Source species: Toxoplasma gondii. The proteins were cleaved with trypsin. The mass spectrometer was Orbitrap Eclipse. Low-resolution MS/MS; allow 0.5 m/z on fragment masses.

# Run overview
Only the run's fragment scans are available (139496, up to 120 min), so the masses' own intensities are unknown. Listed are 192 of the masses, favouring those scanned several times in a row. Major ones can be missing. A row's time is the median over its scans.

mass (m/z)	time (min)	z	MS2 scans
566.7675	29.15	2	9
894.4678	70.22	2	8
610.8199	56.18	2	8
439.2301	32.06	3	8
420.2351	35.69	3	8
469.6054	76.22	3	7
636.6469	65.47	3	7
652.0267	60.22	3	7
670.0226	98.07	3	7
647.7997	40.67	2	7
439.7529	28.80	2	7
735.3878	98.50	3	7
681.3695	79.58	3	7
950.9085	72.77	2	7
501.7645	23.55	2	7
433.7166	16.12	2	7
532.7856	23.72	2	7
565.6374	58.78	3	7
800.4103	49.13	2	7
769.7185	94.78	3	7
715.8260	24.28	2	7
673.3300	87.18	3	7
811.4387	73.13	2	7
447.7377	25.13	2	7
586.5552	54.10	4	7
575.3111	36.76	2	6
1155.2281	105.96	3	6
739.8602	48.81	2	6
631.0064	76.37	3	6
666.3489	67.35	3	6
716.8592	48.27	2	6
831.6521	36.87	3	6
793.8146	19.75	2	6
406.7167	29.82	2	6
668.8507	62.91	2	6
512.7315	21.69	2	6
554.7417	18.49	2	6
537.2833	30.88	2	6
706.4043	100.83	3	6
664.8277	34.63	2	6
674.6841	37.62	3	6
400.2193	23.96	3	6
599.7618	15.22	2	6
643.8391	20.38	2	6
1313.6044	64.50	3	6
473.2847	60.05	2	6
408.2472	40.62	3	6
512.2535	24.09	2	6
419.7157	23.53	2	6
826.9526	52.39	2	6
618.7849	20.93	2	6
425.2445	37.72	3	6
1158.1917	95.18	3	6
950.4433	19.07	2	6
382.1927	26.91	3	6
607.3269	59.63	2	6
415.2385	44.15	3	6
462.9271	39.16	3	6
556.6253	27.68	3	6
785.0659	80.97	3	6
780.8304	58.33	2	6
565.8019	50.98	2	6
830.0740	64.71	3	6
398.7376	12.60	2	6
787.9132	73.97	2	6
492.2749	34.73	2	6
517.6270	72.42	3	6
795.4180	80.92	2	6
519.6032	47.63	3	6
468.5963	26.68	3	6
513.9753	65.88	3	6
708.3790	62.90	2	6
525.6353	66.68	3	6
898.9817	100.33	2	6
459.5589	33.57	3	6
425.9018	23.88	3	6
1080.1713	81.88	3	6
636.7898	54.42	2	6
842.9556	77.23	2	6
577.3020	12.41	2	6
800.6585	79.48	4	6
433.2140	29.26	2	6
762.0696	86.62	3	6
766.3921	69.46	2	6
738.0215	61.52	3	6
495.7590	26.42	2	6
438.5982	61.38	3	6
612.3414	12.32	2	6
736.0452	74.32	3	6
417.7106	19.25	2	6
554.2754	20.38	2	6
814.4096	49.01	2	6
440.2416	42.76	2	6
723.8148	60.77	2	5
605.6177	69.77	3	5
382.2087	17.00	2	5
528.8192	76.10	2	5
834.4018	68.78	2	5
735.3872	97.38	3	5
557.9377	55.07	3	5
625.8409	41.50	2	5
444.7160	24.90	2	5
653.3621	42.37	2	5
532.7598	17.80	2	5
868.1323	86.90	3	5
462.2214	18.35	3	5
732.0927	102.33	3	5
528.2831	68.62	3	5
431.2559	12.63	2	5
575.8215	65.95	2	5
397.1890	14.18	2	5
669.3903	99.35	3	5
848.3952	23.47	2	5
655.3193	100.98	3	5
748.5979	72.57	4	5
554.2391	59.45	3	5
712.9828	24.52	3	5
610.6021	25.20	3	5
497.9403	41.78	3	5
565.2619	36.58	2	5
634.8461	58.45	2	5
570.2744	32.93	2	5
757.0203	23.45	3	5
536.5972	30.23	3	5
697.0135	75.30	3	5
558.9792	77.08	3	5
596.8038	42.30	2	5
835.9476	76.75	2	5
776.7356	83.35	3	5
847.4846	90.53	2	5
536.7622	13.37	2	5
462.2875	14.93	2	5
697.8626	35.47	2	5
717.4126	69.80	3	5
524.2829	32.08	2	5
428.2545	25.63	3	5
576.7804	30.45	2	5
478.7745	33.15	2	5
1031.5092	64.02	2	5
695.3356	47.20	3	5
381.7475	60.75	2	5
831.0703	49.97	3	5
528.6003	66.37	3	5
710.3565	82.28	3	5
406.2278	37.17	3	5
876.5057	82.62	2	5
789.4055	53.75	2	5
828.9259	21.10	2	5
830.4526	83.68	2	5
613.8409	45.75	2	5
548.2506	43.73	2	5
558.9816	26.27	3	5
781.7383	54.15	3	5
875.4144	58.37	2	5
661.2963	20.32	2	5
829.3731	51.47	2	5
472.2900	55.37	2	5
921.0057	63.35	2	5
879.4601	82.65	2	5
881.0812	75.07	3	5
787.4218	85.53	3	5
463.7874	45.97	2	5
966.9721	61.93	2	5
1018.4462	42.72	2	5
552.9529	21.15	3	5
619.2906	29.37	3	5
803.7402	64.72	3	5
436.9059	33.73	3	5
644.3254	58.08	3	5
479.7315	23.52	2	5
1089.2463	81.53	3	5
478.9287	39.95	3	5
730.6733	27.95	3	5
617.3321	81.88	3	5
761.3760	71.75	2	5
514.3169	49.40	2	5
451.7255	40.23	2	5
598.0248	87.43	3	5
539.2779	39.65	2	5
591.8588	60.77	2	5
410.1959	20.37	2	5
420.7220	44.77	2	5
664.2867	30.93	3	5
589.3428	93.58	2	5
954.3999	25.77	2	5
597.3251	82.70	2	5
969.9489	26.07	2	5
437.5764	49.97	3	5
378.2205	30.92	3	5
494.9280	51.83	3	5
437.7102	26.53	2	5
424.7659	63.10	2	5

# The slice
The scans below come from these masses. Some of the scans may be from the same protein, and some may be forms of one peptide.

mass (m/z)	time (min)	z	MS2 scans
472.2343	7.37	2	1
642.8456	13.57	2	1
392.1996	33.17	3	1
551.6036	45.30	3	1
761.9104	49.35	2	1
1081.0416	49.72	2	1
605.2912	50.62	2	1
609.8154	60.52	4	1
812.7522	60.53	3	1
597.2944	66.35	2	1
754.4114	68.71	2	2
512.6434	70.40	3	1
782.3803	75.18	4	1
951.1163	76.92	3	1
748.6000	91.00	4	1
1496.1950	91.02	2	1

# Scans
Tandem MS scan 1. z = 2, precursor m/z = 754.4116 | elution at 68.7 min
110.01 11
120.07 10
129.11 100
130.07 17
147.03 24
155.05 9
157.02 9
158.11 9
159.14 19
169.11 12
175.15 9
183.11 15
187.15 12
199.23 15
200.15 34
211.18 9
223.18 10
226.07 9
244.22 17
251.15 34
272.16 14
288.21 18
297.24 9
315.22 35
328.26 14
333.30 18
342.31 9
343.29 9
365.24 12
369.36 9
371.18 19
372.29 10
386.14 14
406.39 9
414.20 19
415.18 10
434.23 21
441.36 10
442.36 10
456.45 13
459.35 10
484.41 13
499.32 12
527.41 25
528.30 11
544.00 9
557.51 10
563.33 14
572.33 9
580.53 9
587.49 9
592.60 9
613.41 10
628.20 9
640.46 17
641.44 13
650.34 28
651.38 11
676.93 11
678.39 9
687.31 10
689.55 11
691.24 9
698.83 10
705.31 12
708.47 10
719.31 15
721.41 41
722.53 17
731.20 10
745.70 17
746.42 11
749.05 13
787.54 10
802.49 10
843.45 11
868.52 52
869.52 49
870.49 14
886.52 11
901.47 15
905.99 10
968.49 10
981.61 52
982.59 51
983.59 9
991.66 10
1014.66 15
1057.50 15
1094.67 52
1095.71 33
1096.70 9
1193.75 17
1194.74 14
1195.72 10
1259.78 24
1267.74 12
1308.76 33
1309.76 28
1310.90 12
Best hit: AKDVLLFASETWK 0.99
Protein: Rhoptry neck protein RON5 (TGRH88_050950, A0A7J6JVV9)
Explained peaks: {"129.11": "y1-H2O", "1094.67": "y9", "981.61": "y8", "868.52": "y7", "721.41": "y6", "315.22": "b3", "200.15": "b2", "1308.76": "y11", "1095.71": "y9 isotope", "650.34": "y5", "1309.76": "y11 isotope", "527.41": "b5", "147.03": "y1", "434.23": "y3", "414.20": "b4", "159.14": "imm W", "333.30": "y2", "722.53": "y6 isotope", "745.70": "p-H2O++", "1193.75": "y10", "640.46": "b6", "183.11": "b2-NH3", "563.33": "y4", "1194.74": "y10 isotope", "499.32": "a5", "528.30": "b5 isotope", "651.38": "y5 isotope", "787.54": "b7", "120.07": "imm F", "297.24": "b3-H2O"}

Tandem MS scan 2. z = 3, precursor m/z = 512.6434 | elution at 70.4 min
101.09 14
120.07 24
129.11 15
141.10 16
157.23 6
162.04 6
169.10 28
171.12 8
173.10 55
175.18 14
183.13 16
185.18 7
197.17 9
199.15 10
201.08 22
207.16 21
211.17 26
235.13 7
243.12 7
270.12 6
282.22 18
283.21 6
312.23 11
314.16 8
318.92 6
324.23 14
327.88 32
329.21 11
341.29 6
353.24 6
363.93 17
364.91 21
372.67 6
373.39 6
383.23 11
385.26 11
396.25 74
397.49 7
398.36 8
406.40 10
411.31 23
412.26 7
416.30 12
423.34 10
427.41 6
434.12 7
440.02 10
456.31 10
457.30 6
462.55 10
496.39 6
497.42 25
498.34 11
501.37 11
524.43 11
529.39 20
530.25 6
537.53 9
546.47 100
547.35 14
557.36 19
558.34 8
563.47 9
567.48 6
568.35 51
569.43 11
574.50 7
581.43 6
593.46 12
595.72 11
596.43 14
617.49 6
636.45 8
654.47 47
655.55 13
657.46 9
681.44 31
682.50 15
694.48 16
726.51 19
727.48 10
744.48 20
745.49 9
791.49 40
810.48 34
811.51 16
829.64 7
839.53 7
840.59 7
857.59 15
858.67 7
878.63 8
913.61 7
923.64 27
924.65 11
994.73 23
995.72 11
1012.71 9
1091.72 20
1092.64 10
Best hit: TVPIIVGTTPTAPLR 0.99
Protein: Rhoptry neck protein RON5 (TGRH88_050950, A0A7J6JVV9)
Explained peaks: {"173.10": "a2", "654.47": "y6", "327.88": "y6++", "681.44": "b14++", "411.31": "b4", "201.08": "b2", "557.36": "y5", "183.13": "b2-H2O", "175.18": "y1", "655.55": "y6 isotope", "524.43": "b5", "385.26": "y3", "456.31": "y4", "1012.71": "y10", "563.47": "y11++", "636.45": "y6-H2O", "558.34": "y5 isotope", "913.61": "y9", "412.26": "b4 isotope", "839.53": "y8-NH3", "157.23": "y1-H2O", "496.39": "a5", "567.48": "b12-H2O++"}

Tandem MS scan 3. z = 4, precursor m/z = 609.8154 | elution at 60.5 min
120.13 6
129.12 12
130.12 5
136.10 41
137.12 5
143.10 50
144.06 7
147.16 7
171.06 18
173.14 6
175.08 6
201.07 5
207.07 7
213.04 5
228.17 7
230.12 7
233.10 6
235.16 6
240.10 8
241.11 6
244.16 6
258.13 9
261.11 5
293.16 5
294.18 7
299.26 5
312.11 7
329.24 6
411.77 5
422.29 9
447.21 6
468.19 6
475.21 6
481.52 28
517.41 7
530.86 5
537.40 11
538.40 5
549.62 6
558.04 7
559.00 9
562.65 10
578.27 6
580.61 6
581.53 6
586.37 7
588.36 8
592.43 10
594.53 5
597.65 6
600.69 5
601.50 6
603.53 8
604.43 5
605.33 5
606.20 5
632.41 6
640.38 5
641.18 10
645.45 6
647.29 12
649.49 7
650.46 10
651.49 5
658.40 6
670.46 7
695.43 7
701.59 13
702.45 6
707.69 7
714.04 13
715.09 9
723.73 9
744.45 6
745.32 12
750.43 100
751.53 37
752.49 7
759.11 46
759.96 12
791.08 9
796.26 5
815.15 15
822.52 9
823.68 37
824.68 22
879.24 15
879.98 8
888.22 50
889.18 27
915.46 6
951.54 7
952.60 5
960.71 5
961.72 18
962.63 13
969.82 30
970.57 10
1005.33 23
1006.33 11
Best hit: AVQEAYEEARPLQEATIDKFK 0.99
Protein: Rhoptry neck protein RON5 (TGRH88_050950, A0A7J6JVV9)
Explained peaks: {"143.10": "a2", "888.22": "y15++", "759.11": "y13++", "136.10": "imm Y", "823.68": "y14++", "969.82": "y16++", "1005.33": "y17++", "171.06": "b2", "879.24": "y15-H2O++", "129.12": "y1-H2O", "537.40": "y4", "650.46": "y5", "723.73": "y12++", "822.52": "y7", "422.29": "y3", "951.54": "y8", "147.16": "y1", "294.18": "y2", "120.13": "imm F", "299.26": "b3", "538.40": "y4 isotope", "952.60": "y8 isotope", "651.49": "y5 isotope"}

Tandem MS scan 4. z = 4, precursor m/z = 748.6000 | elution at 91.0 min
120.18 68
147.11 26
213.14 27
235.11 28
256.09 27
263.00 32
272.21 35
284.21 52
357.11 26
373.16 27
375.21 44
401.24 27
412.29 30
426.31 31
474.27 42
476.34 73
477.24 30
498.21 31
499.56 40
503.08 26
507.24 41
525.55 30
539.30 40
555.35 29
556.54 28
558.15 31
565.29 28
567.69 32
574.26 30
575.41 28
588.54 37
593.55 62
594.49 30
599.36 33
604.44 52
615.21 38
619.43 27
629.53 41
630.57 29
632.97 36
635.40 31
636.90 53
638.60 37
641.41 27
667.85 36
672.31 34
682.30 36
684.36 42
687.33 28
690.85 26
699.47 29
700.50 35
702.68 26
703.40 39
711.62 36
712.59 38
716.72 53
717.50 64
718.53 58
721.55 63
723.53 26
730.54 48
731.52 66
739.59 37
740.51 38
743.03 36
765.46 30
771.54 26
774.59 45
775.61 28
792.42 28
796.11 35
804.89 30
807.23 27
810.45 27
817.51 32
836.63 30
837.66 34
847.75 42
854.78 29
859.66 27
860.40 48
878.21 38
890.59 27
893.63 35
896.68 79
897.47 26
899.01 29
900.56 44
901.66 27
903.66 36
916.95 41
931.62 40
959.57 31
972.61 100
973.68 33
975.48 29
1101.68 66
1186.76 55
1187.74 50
Best hit: NDLC(cam)DVTASDAQIFPSAPADEGLQGFPR 0.90
Protein: Rhoptry neck protein RON5 (TGRH88_050950, A0A7J6JVV9)
Explained peaks: {"476.34": "y4", "120.18": "imm F", "717.50": "y6", "721.55": "y14++", "1186.76": "y11", "604.44": "y5", "774.59": "y7", "903.66": "y8 or b17++", "272.21": "y2", "477.24": "y4 isotope", "699.47": "y6-H2O or b6-H2O", "775.61": "y7 isotope", "213.14": "b2-NH3"}

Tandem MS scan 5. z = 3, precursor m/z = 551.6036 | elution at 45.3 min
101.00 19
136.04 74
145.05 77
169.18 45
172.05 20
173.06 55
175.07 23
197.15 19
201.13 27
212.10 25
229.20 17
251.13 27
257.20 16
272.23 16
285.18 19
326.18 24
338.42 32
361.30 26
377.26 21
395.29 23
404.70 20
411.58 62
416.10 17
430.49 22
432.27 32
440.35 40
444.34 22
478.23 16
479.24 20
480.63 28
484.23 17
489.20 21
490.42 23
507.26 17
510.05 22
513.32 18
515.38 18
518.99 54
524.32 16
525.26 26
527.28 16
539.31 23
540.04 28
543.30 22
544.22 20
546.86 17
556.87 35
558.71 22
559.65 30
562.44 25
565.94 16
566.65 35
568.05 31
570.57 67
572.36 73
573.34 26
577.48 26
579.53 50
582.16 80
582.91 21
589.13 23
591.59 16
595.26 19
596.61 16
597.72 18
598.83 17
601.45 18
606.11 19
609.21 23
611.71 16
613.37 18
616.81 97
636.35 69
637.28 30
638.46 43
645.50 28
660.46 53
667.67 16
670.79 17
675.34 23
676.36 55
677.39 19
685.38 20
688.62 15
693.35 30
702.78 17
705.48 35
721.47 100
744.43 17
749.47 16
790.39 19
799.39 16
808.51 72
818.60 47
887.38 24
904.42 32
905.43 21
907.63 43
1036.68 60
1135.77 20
Best hit: QQHIADPNLGM(ox)WAR 0.99
Protein: Rhoptry neck protein RON5 (TGRH88_050950, A0A7J6JVV9)
Explained peaks: {"636.35": "y5", "579.53": "y4", "432.27": "y3", "904.42": "b8", "693.35": "b6", "637.28": "y5 isotope", "675.34": "b6-H2O", "175.07": "y1", "905.43": "b8 isotope", "790.39": "b7", "507.26": "b4", "229.20": "a2 or y2-NH3", "749.47": "y6", "257.20": "b2"}

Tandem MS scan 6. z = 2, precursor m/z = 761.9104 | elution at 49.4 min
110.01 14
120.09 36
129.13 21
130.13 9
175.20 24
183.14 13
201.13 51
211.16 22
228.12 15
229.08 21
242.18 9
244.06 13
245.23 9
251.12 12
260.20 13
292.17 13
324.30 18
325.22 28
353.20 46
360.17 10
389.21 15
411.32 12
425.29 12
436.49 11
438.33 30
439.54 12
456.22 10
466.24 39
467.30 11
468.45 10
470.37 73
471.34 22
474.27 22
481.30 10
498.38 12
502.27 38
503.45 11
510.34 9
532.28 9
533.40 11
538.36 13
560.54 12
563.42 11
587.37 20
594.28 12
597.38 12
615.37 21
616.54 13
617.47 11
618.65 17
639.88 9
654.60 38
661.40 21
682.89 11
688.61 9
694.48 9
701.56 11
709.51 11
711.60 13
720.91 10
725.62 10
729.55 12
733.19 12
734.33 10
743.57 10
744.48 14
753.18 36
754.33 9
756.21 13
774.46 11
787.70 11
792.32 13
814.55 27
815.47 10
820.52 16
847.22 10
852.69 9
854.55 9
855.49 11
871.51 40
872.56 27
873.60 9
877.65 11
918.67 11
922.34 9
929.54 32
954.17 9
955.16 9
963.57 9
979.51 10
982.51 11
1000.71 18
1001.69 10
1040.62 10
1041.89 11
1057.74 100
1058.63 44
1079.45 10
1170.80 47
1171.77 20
Best hit: TGGHLGADYIIHLR 0.99
Protein: Rhoptry neck protein RON5 (TGRH88_050950, A0A7J6JVV9)
Explained peaks: {"1057.74": "y9", "1170.80": "y10", "353.20": "b4", "1058.63": "y9 isotope", "466.24": "b5", "654.60": "y11++", "753.18": "p-H2O++", "929.54": "y7", "438.33": "a5", "325.22": "a4", "814.55": "y6", "175.20": "y1", "1171.77": "y10 isotope", "1000.71": "y8", "110.01": "imm H", "538.36": "y4", "711.60": "y13++", "594.28": "b7", "425.29": "y3", "682.89": "y12++", "467.30": "b5 isotope", "815.47": "y6 isotope", "1001.69": "y8 isotope", "1040.62": "y9-NH3"}

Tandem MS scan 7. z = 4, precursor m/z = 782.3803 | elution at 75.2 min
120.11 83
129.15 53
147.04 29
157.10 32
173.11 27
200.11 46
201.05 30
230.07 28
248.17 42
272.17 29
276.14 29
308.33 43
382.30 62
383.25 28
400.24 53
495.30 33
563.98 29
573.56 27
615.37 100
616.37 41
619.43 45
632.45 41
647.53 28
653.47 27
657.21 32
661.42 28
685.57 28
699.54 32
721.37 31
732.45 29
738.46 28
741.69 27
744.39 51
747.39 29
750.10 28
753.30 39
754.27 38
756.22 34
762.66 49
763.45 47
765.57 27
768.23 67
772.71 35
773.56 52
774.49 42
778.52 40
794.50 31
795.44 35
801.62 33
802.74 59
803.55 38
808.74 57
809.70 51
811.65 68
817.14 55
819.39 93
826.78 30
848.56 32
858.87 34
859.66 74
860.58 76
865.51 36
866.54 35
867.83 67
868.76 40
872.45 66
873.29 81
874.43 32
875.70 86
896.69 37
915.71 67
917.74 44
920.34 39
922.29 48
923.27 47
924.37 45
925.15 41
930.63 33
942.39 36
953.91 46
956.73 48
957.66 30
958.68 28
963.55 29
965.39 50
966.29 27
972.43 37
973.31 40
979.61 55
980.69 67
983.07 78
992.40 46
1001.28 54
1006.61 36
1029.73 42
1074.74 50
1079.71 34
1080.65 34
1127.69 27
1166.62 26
Best hit: FKQDAAAAAEAADHFAQVSAFNAM(ox)QSALTK 0.99
Protein: Rhoptry neck protein RON5 (TGRH88_050950, A0A7J6JVV9)
Explained peaks: {"120.11": "imm F", "872.45": "b17++", "808.74": "b16++", "979.61": "y9", "1001.28": "b20++", "1074.74": "b21++", "965.39": "b19++", "922.29": "b18++", "248.17": "y2", "865.51": "y8 or y16++", "699.54": "b14++", "794.50": "y7", "563.98": "y10++", "732.45": "b7", "147.04": "y1", "276.14": "b2", "647.53": "y6", "230.07": "y2-H2O", "661.42": "b6", "573.56": "b12++"}

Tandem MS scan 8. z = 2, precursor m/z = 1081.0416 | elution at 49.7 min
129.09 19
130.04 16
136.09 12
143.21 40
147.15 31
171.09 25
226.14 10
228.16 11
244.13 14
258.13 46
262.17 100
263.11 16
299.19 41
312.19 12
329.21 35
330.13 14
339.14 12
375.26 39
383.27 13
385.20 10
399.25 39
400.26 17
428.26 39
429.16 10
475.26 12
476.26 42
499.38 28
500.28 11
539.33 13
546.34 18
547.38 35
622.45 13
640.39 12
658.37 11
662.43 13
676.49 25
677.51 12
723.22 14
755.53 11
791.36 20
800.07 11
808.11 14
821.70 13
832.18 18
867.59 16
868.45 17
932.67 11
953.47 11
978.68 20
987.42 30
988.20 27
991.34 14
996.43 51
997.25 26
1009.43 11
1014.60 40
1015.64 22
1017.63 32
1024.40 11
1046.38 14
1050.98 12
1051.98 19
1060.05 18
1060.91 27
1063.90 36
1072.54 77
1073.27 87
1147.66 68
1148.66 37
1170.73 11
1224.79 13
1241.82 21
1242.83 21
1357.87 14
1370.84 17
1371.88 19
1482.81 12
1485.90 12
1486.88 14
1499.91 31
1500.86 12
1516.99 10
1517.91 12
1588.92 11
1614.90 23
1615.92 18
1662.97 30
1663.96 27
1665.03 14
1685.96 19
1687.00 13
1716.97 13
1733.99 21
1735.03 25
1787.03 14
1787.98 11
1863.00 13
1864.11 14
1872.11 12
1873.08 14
Relative to scan 3, the neutral mass is about 275.16 Da lighter. The peaks in common include that scan's b2, b3 and y1. Shifted by that mass, divided by the ion's charge: that scan's y4 to 262.17 (y2 here), y5 to 375.26 (y3 here), y7 to 547.38 (y5 here), y8 to 676.49 (y6 here), y16++ to 832.18 (y14++ here).
Best hit: AVQEAYEEARPLQEATIDK 0.99
Protein: Rhoptry neck protein RON5 (TGRH88_050950, A0A7J6JVV9)
Explained peaks: {"262.17": "y2", "1072.54": "p-H2O++", "1147.66": "b10", "996.43": "y17++", "476.26": "y4", "299.19": "b3", "143.21": "a2", "1014.60": "y9", "375.26": "y3", "428.26": "b4", "1148.66": "b10 isotope", "547.38": "y5", "1499.91": "y13", "147.15": "y1", "1662.97": "y14", "499.38": "b5", "1663.96": "y14 isotope", "171.09": "b2", "676.49": "y6", "1735.03": "y15 isotope", "1614.90": "b14", "1015.64": "y9 isotope", "1241.82": "y11", "1733.99": "y15", "791.36": "b7", "129.09": "y1-H2O", "1685.96": "b15", "832.18": "y14++", "1615.92": "b14 isotope", "1370.84": "y12", "867.59": "y15++", "244.13": "y2-H2O", "991.34": "b9", "1787.03": "b16", "1864.11": "y16 isotope", "808.11": "b14++", "1863.00": "y16", "1687.00": "b15 isotope", "662.43": "b6", "1482.81": "y13-NH3", "1500.86": "y13 isotope", "677.51": "y6 isotope", "136.09": "imm Y", "1485.90": "b13", "500.28": "b5 isotope", "1170.73": "y10", "658.37": "y6-H2O", "1787.98": "b16 isotope", "429.16": "b4 isotope"}

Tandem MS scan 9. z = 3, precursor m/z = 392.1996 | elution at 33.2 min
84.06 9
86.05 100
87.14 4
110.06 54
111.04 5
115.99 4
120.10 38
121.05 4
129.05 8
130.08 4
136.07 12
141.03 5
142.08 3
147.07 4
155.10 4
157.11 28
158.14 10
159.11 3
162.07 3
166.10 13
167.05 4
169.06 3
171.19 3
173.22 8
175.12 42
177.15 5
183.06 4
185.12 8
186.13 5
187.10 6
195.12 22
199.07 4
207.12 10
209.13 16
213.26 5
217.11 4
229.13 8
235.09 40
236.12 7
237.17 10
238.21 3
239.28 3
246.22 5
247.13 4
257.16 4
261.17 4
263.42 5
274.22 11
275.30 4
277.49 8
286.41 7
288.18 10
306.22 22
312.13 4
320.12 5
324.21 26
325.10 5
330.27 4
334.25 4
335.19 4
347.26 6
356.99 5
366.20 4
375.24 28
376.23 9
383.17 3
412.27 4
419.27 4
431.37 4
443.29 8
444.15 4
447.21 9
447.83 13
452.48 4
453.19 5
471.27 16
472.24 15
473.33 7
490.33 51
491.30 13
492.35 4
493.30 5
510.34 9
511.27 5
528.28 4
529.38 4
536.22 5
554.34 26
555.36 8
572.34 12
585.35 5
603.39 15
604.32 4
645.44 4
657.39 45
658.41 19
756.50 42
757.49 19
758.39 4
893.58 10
Best hit: HGEFTLDTVR 0.99
Protein: Rhoptry neck protein RON5 (TGRH88_050950, A0A7J6JVV9)
Explained peaks: {"86.05": "imm L/I", "110.06": "imm H", "490.33": "y4", "175.12": "y1", "120.10": "imm F", "375.24": "y3", "157.11": "y1-H2O", "324.21": "b3", "195.12": "b2", "306.22": "b3-H2O", "471.27": "b4", "603.39": "y5", "491.30": "y4 isotope", "572.34": "b5", "274.22": "y2", "376.23": "y3 isotope", "510.34": "y9-H2O++", "443.29": "a4", "453.19": "b4-H2O", "177.15": "b2-H2O", "257.16": "y2-NH3", "604.32": "y5 isotope"}

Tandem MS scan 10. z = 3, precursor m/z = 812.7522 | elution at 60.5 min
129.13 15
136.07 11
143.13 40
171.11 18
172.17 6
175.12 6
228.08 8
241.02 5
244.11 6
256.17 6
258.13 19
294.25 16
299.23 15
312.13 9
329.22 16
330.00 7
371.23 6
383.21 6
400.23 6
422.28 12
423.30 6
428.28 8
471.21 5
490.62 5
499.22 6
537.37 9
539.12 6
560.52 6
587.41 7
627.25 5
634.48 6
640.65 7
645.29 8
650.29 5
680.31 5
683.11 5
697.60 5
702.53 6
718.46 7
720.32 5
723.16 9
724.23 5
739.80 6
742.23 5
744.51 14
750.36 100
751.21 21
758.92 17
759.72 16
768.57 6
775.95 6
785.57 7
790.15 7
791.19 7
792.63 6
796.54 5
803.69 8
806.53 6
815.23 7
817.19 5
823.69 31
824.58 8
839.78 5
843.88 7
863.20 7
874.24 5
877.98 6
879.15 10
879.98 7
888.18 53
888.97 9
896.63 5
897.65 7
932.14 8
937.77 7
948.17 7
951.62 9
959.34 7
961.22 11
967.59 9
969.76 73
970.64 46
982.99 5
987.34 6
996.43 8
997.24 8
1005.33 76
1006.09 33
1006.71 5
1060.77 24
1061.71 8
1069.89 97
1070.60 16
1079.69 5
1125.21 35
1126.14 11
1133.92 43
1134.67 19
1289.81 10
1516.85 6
Same neutral mass as scan 3, at another charge and at about the same time. The peaks in common include that scan's y4, y5, y8, y13++, y14++, y15++, y16++ and y17++.
Best hit: AVQEAYEEARPLQEATIDKFK 0.99
Protein: Rhoptry neck protein RON5 (TGRH88_050950, A0A7J6JVV9)
Explained peaks: {"1069.89": "y18++", "1005.33": "y17++", "969.76": "y16++", "888.18": "y15++", "1133.92": "y19++", "143.13": "a2", "823.69": "y14++", "1060.77": "y18-H2O++", "171.11": "b2", "758.92": "y13++", "294.25": "y2", "129.13": "y1-H2O", "299.23": "b3", "422.28": "y3", "136.07": "imm Y", "879.15": "y15-H2O++", "1289.81": "y11", "537.37": "y4", "951.62": "y8", "645.29": "y11++ or b6-NH3", "428.28": "b4", "499.22": "b5", "1516.85": "y13", "650.29": "y5", "1079.69": "y9"}

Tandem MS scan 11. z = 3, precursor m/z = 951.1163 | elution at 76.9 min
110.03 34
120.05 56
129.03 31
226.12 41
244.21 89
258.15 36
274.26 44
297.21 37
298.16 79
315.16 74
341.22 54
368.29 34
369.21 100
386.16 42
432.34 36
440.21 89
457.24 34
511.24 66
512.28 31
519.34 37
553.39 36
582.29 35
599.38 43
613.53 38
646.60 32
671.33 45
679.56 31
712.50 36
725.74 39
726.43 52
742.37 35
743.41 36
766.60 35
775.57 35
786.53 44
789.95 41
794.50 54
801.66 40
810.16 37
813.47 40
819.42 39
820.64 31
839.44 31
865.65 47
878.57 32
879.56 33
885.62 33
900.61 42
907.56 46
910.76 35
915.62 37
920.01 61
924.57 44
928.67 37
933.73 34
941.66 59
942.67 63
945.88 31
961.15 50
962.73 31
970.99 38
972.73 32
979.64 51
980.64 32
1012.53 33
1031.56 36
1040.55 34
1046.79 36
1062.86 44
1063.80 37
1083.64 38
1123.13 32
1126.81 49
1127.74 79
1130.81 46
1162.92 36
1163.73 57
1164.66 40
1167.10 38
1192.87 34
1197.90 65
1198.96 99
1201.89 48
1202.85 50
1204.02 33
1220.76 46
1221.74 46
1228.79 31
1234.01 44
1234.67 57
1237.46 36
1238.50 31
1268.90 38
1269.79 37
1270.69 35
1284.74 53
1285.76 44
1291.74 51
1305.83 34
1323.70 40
Compared with scan 7, the neutral mass is about 275.17 Da lighter. The peaks in common include scan 7's y7 and y9. Shifted by that mass: that scan's b7 to 457.24 (b5 here).
Best hit: QDAAAAAEAADHFAQVSAFNAM(ox)QSALTK 0.99
Protein: Rhoptry neck protein RON5 (TGRH88_050950, A0A7J6JVV9)
Explained peaks: {"244.21": "b2", "315.16": "b3", "120.05": "imm F", "794.50": "y7", "1284.74": "y12", "979.64": "y9", "865.65": "y16++ or y8", "1234.01": "y24++", "1062.86": "y20++", "1285.76": "y12 isotope", "599.38": "b7", "1167.10": "b23++", "519.34": "y5", "432.34": "y4", "1162.92": "y22++", "110.03": "imm H", "457.24": "b5", "980.64": "y9 isotope"}

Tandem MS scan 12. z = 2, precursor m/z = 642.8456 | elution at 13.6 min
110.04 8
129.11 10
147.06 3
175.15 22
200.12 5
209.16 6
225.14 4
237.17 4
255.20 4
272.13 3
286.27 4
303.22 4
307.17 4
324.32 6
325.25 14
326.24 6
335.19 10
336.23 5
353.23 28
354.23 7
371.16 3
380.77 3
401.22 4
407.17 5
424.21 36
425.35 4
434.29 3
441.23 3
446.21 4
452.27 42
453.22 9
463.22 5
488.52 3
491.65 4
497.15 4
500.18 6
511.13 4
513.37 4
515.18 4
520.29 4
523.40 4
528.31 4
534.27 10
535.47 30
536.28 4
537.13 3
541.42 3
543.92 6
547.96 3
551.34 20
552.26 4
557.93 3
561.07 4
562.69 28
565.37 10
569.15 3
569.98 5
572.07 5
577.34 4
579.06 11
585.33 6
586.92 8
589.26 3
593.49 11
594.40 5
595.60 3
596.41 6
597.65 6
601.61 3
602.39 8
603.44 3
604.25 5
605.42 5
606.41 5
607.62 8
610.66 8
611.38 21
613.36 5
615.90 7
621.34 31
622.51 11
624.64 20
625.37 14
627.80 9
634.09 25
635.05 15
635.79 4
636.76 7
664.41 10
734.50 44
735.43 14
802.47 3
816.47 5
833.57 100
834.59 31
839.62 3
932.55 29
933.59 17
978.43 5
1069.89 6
Best hit: AGSHVVLSAC(cam)KR 0.99
Protein: Rhoptry neck protein RON5 (TGRH88_050950, A0A7J6JVV9)
Explained peaks: {"833.57": "y7", "734.50": "y6", "452.27": "b5", "424.21": "a5", "834.59": "y7 isotope", "621.34": "y5", "535.47": "y9++", "932.55": "y8", "353.23": "b4", "634.09": "p-H2O++", "175.15": "y1", "551.34": "b6", "933.59": "y8 isotope", "325.25": "a4", "735.43": "y6 isotope", "579.06": "y10++", "622.51": "y5 isotope", "664.41": "b7", "129.11": "b2", "335.19": "b4-H2O", "534.27": "y4", "453.22": "b5 isotope", "110.04": "imm H", "607.62": "y11++", "354.23": "b4 isotope", "816.47": "y7-NH3", "463.22": "y3", "286.27": "y2-NH3", "552.26": "b6 isotope", "303.22": "y2", "434.29": "b5-H2O"}

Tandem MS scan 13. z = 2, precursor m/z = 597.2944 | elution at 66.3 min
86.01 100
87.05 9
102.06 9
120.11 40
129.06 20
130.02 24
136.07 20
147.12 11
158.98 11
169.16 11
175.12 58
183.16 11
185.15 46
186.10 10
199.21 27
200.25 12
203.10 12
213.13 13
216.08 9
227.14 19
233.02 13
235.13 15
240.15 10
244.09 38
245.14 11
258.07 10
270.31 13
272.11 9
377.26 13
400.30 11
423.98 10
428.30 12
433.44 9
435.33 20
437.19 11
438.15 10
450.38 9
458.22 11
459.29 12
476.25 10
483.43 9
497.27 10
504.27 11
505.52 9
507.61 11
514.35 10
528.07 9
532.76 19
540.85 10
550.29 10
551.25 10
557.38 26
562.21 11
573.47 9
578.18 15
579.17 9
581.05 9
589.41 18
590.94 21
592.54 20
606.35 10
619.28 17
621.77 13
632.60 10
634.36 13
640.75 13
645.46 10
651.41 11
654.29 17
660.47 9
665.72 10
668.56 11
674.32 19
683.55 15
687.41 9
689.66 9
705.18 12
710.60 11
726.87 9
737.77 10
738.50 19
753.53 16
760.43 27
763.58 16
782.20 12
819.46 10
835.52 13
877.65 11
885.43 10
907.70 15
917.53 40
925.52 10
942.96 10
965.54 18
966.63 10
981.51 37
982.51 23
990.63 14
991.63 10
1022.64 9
Best hit: LVGWM(ox)DVMAR 0.99
Protein: Rhoptry neck protein RON5 (TGRH88_050950, A0A7J6JVV9)
Explained peaks: {"175.12": "y1", "185.15": "a2", "981.51": "y8", "982.51": "y8 isotope", "738.50": "y6", "377.26": "y3", "270.31": "b3", "213.13": "b2", "428.30": "a4", "158.98": "imm W", "476.25": "y4"}

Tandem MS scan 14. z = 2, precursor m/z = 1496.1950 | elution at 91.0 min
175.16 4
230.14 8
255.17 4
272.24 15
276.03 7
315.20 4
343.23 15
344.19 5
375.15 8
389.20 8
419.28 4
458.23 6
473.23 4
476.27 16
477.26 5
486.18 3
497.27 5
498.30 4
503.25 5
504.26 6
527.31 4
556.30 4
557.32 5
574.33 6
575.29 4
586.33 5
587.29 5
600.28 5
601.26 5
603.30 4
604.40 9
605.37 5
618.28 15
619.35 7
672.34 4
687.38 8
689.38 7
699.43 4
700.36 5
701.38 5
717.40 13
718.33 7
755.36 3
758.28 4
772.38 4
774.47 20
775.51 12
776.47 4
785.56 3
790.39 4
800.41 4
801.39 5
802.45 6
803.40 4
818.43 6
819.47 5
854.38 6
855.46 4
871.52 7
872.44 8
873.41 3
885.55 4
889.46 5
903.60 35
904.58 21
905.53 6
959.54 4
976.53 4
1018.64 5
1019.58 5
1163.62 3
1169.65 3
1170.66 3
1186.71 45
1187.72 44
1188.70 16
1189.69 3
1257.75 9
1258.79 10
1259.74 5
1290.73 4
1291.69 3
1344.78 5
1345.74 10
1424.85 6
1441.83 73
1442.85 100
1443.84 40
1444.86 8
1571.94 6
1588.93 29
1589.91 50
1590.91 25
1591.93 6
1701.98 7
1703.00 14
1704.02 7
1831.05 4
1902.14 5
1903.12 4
The same neutral mass as scan 4, at another charge and at about the same time. Shared peaks include scan 4's y2, y4, y5, y7 and y11.
Best hit: NDLC(cam)DVTASDAQIFPSAPADEGLQGFPR 0.99
Protein: Rhoptry neck protein RON5 (TGRH88_050950, A0A7J6JVV9)
Explained peaks: {"1441.83": "y14", "1186.71": "y11", "903.60": "y8", "1588.93": "y15", "904.58": "y8 isotope", "774.47": "y7", "476.27": "y4", "272.24": "y2", "343.23": "b3", "618.28": "b5", "717.40": "b6 or y6", "775.51": "y7 isotope", "604.40": "y5", "1257.75": "y12", "230.14": "b2", "872.44": "b8-NH3", "871.52": "b8-H2O", "1701.98": "y16", "689.38": "a6", "619.35": "b5 isotope", "818.43": "b7", "458.23": "y4-H2O", "700.36": "b6-NH3", "600.28": "b5-H2O", "503.25": "b4", "477.26": "y4 isotope", "1018.64": "y9", "889.46": "b8", "1344.78": "y13", "586.33": "y5-H2O", "801.39": "b7-NH3", "885.55": "y8-H2O", "800.41": "b7-H2O", "1290.73": "b12", "255.17": "y2-NH3", "175.16": "y1", "315.20": "a3", "790.39": "a7", "419.28": "y3", "959.54": "b9-NH3", "976.53": "b9", "486.18": "b4-NH3", "873.41": "b8-NH3 isotope", "1291.69": "b12 isotope", "1169.65": "y11-NH3"}

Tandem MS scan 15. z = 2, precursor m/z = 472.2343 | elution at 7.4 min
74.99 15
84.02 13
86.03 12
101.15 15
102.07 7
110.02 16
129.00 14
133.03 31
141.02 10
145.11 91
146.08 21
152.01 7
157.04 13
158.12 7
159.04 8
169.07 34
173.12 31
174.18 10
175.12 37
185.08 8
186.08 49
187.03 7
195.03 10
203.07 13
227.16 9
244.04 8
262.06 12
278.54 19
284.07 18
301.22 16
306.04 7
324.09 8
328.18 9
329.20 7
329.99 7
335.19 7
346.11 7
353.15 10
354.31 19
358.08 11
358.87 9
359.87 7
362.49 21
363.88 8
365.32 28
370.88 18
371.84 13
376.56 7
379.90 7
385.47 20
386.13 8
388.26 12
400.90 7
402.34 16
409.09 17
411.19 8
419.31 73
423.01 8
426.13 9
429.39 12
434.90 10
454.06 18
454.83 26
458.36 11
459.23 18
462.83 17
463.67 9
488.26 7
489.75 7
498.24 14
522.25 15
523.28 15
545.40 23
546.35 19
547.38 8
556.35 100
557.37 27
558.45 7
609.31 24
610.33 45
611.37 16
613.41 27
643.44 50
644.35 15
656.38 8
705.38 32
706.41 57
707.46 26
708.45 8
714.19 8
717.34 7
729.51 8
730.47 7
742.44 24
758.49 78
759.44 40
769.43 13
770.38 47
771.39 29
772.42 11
Best hit: GQDSPANVR 0.99
Protein: Rhoptry neck protein RON5 (TGRH88_050950, A0A7J6JVV9)
Explained peaks: {"556.35": "y5", "758.49": "y7", "643.44": "y6", "186.08": "b2", "759.44": "y7 isotope", "175.12": "y1", "169.07": "b2-NH3", "557.37": "y5 isotope", "459.23": "y4", "284.07": "b3-NH3", "301.22": "b3", "644.35": "y6 isotope", "769.43": "b8", "388.26": "y3 or b4", "379.90": "y7++"}

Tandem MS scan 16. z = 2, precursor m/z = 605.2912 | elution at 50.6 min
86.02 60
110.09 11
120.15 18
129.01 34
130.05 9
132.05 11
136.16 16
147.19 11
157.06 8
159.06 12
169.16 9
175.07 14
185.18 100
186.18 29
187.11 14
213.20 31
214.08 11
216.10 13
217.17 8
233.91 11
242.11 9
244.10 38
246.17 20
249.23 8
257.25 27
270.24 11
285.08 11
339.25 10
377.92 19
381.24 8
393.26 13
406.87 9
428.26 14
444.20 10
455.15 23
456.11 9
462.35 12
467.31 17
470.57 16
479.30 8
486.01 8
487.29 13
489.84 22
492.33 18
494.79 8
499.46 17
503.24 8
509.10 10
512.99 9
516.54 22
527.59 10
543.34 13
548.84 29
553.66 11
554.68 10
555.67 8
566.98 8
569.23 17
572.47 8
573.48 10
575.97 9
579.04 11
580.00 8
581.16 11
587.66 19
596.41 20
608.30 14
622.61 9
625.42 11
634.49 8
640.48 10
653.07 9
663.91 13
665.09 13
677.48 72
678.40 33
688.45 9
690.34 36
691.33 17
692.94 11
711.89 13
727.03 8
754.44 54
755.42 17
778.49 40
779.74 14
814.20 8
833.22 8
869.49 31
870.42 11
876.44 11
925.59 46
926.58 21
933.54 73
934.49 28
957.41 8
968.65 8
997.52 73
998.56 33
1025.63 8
Compared with scan 13, this peptide measures about 15.99 Da heavier. The peaks in common include scan 13's b2, b3 and y1. Moved by the same mass: that scan's y3 to 393.26, y4 to 492.33, y6 to 754.44, y8 to 997.52.
Best hit: LVGWM(ox)DVM(ox)AR 0.99
Protein: Rhoptry neck protein RON5 (TGRH88_050950, A0A7J6JVV9)
Explained peaks: {"185.18": "a2", "997.52": "y8", "754.44": "y6", "998.56": "y8 isotope", "213.20": "b2", "596.41": "p-H2O++", "246.17": "y2", "377.92": "y6++", "492.33": "y4", "499.46": "y8++", "755.42": "y6 isotope", "428.26": "a4", "175.07": "y1", "393.26": "y3", "159.06": "imm W", "270.24": "b3", "242.11": "a3", "157.06": "y1-H2O"}

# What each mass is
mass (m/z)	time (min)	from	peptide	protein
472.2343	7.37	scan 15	GQDSPANVR	Rhoptry neck protein RON5 (A0A7J6JVV9)
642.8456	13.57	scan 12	AGSHVVLSAC(cam)KR	Rhoptry neck protein RON5 (A0A7J6JVV9)
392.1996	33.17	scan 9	HGEFTLDTVR	Rhoptry neck protein RON5 (A0A7J6JVV9)
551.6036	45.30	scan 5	QQHIADPNLGM(ox)WAR	Rhoptry neck protein RON5 (A0A7J6JVV9)
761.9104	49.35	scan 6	TGGHLGADYIIHLR	Rhoptry neck protein RON5 (A0A7J6JVV9)
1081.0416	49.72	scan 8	AVQEAYEEARPLQEATIDK	Rhoptry neck protein RON5 (A0A7J6JVV9)
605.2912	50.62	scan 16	LVGWM(ox)DVM(ox)AR	Rhoptry neck protein RON5 (A0A7J6JVV9)
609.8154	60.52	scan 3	AVQEAYEEARPLQEATIDKFK	Rhoptry neck protein RON5 (A0A7J6JVV9)
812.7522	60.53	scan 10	AVQEAYEEARPLQEATIDKFK	Rhoptry neck protein RON5 (A0A7J6JVV9)
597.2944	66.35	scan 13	LVGWM(ox)DVMAR	Rhoptry neck protein RON5 (A0A7J6JVV9)
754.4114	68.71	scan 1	AKDVLLFASETWK	Rhoptry neck protein RON5 (A0A7J6JVV9)
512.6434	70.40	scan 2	TVPIIVGTTPTAPLR	Rhoptry neck protein RON5 (A0A7J6JVV9)
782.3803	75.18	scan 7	FKQDAAAAAEAADHFAQVSAFNAM(ox)QSALTK	Rhoptry neck protein RON5 (A0A7J6JVV9)
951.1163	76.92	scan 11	QDAAAAAEAADHFAQVSAFNAM(ox)QSALTK	Rhoptry neck protein RON5 (A0A7J6JVV9)
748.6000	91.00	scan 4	NDLC(cam)DVTASDAQIFPSAPADEGLQGFPR	Rhoptry neck protein RON5 (A0A7J6JVV9)
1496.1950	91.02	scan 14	NDLC(cam)DVTASDAQIFPSAPADEGLQGFPR	Rhoptry neck protein RON5 (A0A7J6JVV9)

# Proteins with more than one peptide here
- Scans 1, 2, 3, 4, 5, 6, 7, 8, 9, 10, 11, 12, 13, 14, 15 and 16: 13 peptides of Rhoptry neck protein RON5 (TGRH88_050950, A0A7J6JVV9). These scans cover residues 379-427, 436-447, 534-542, 578-634, 641-650, 667-679, 849-862 and 892-901 of its 1702 residues.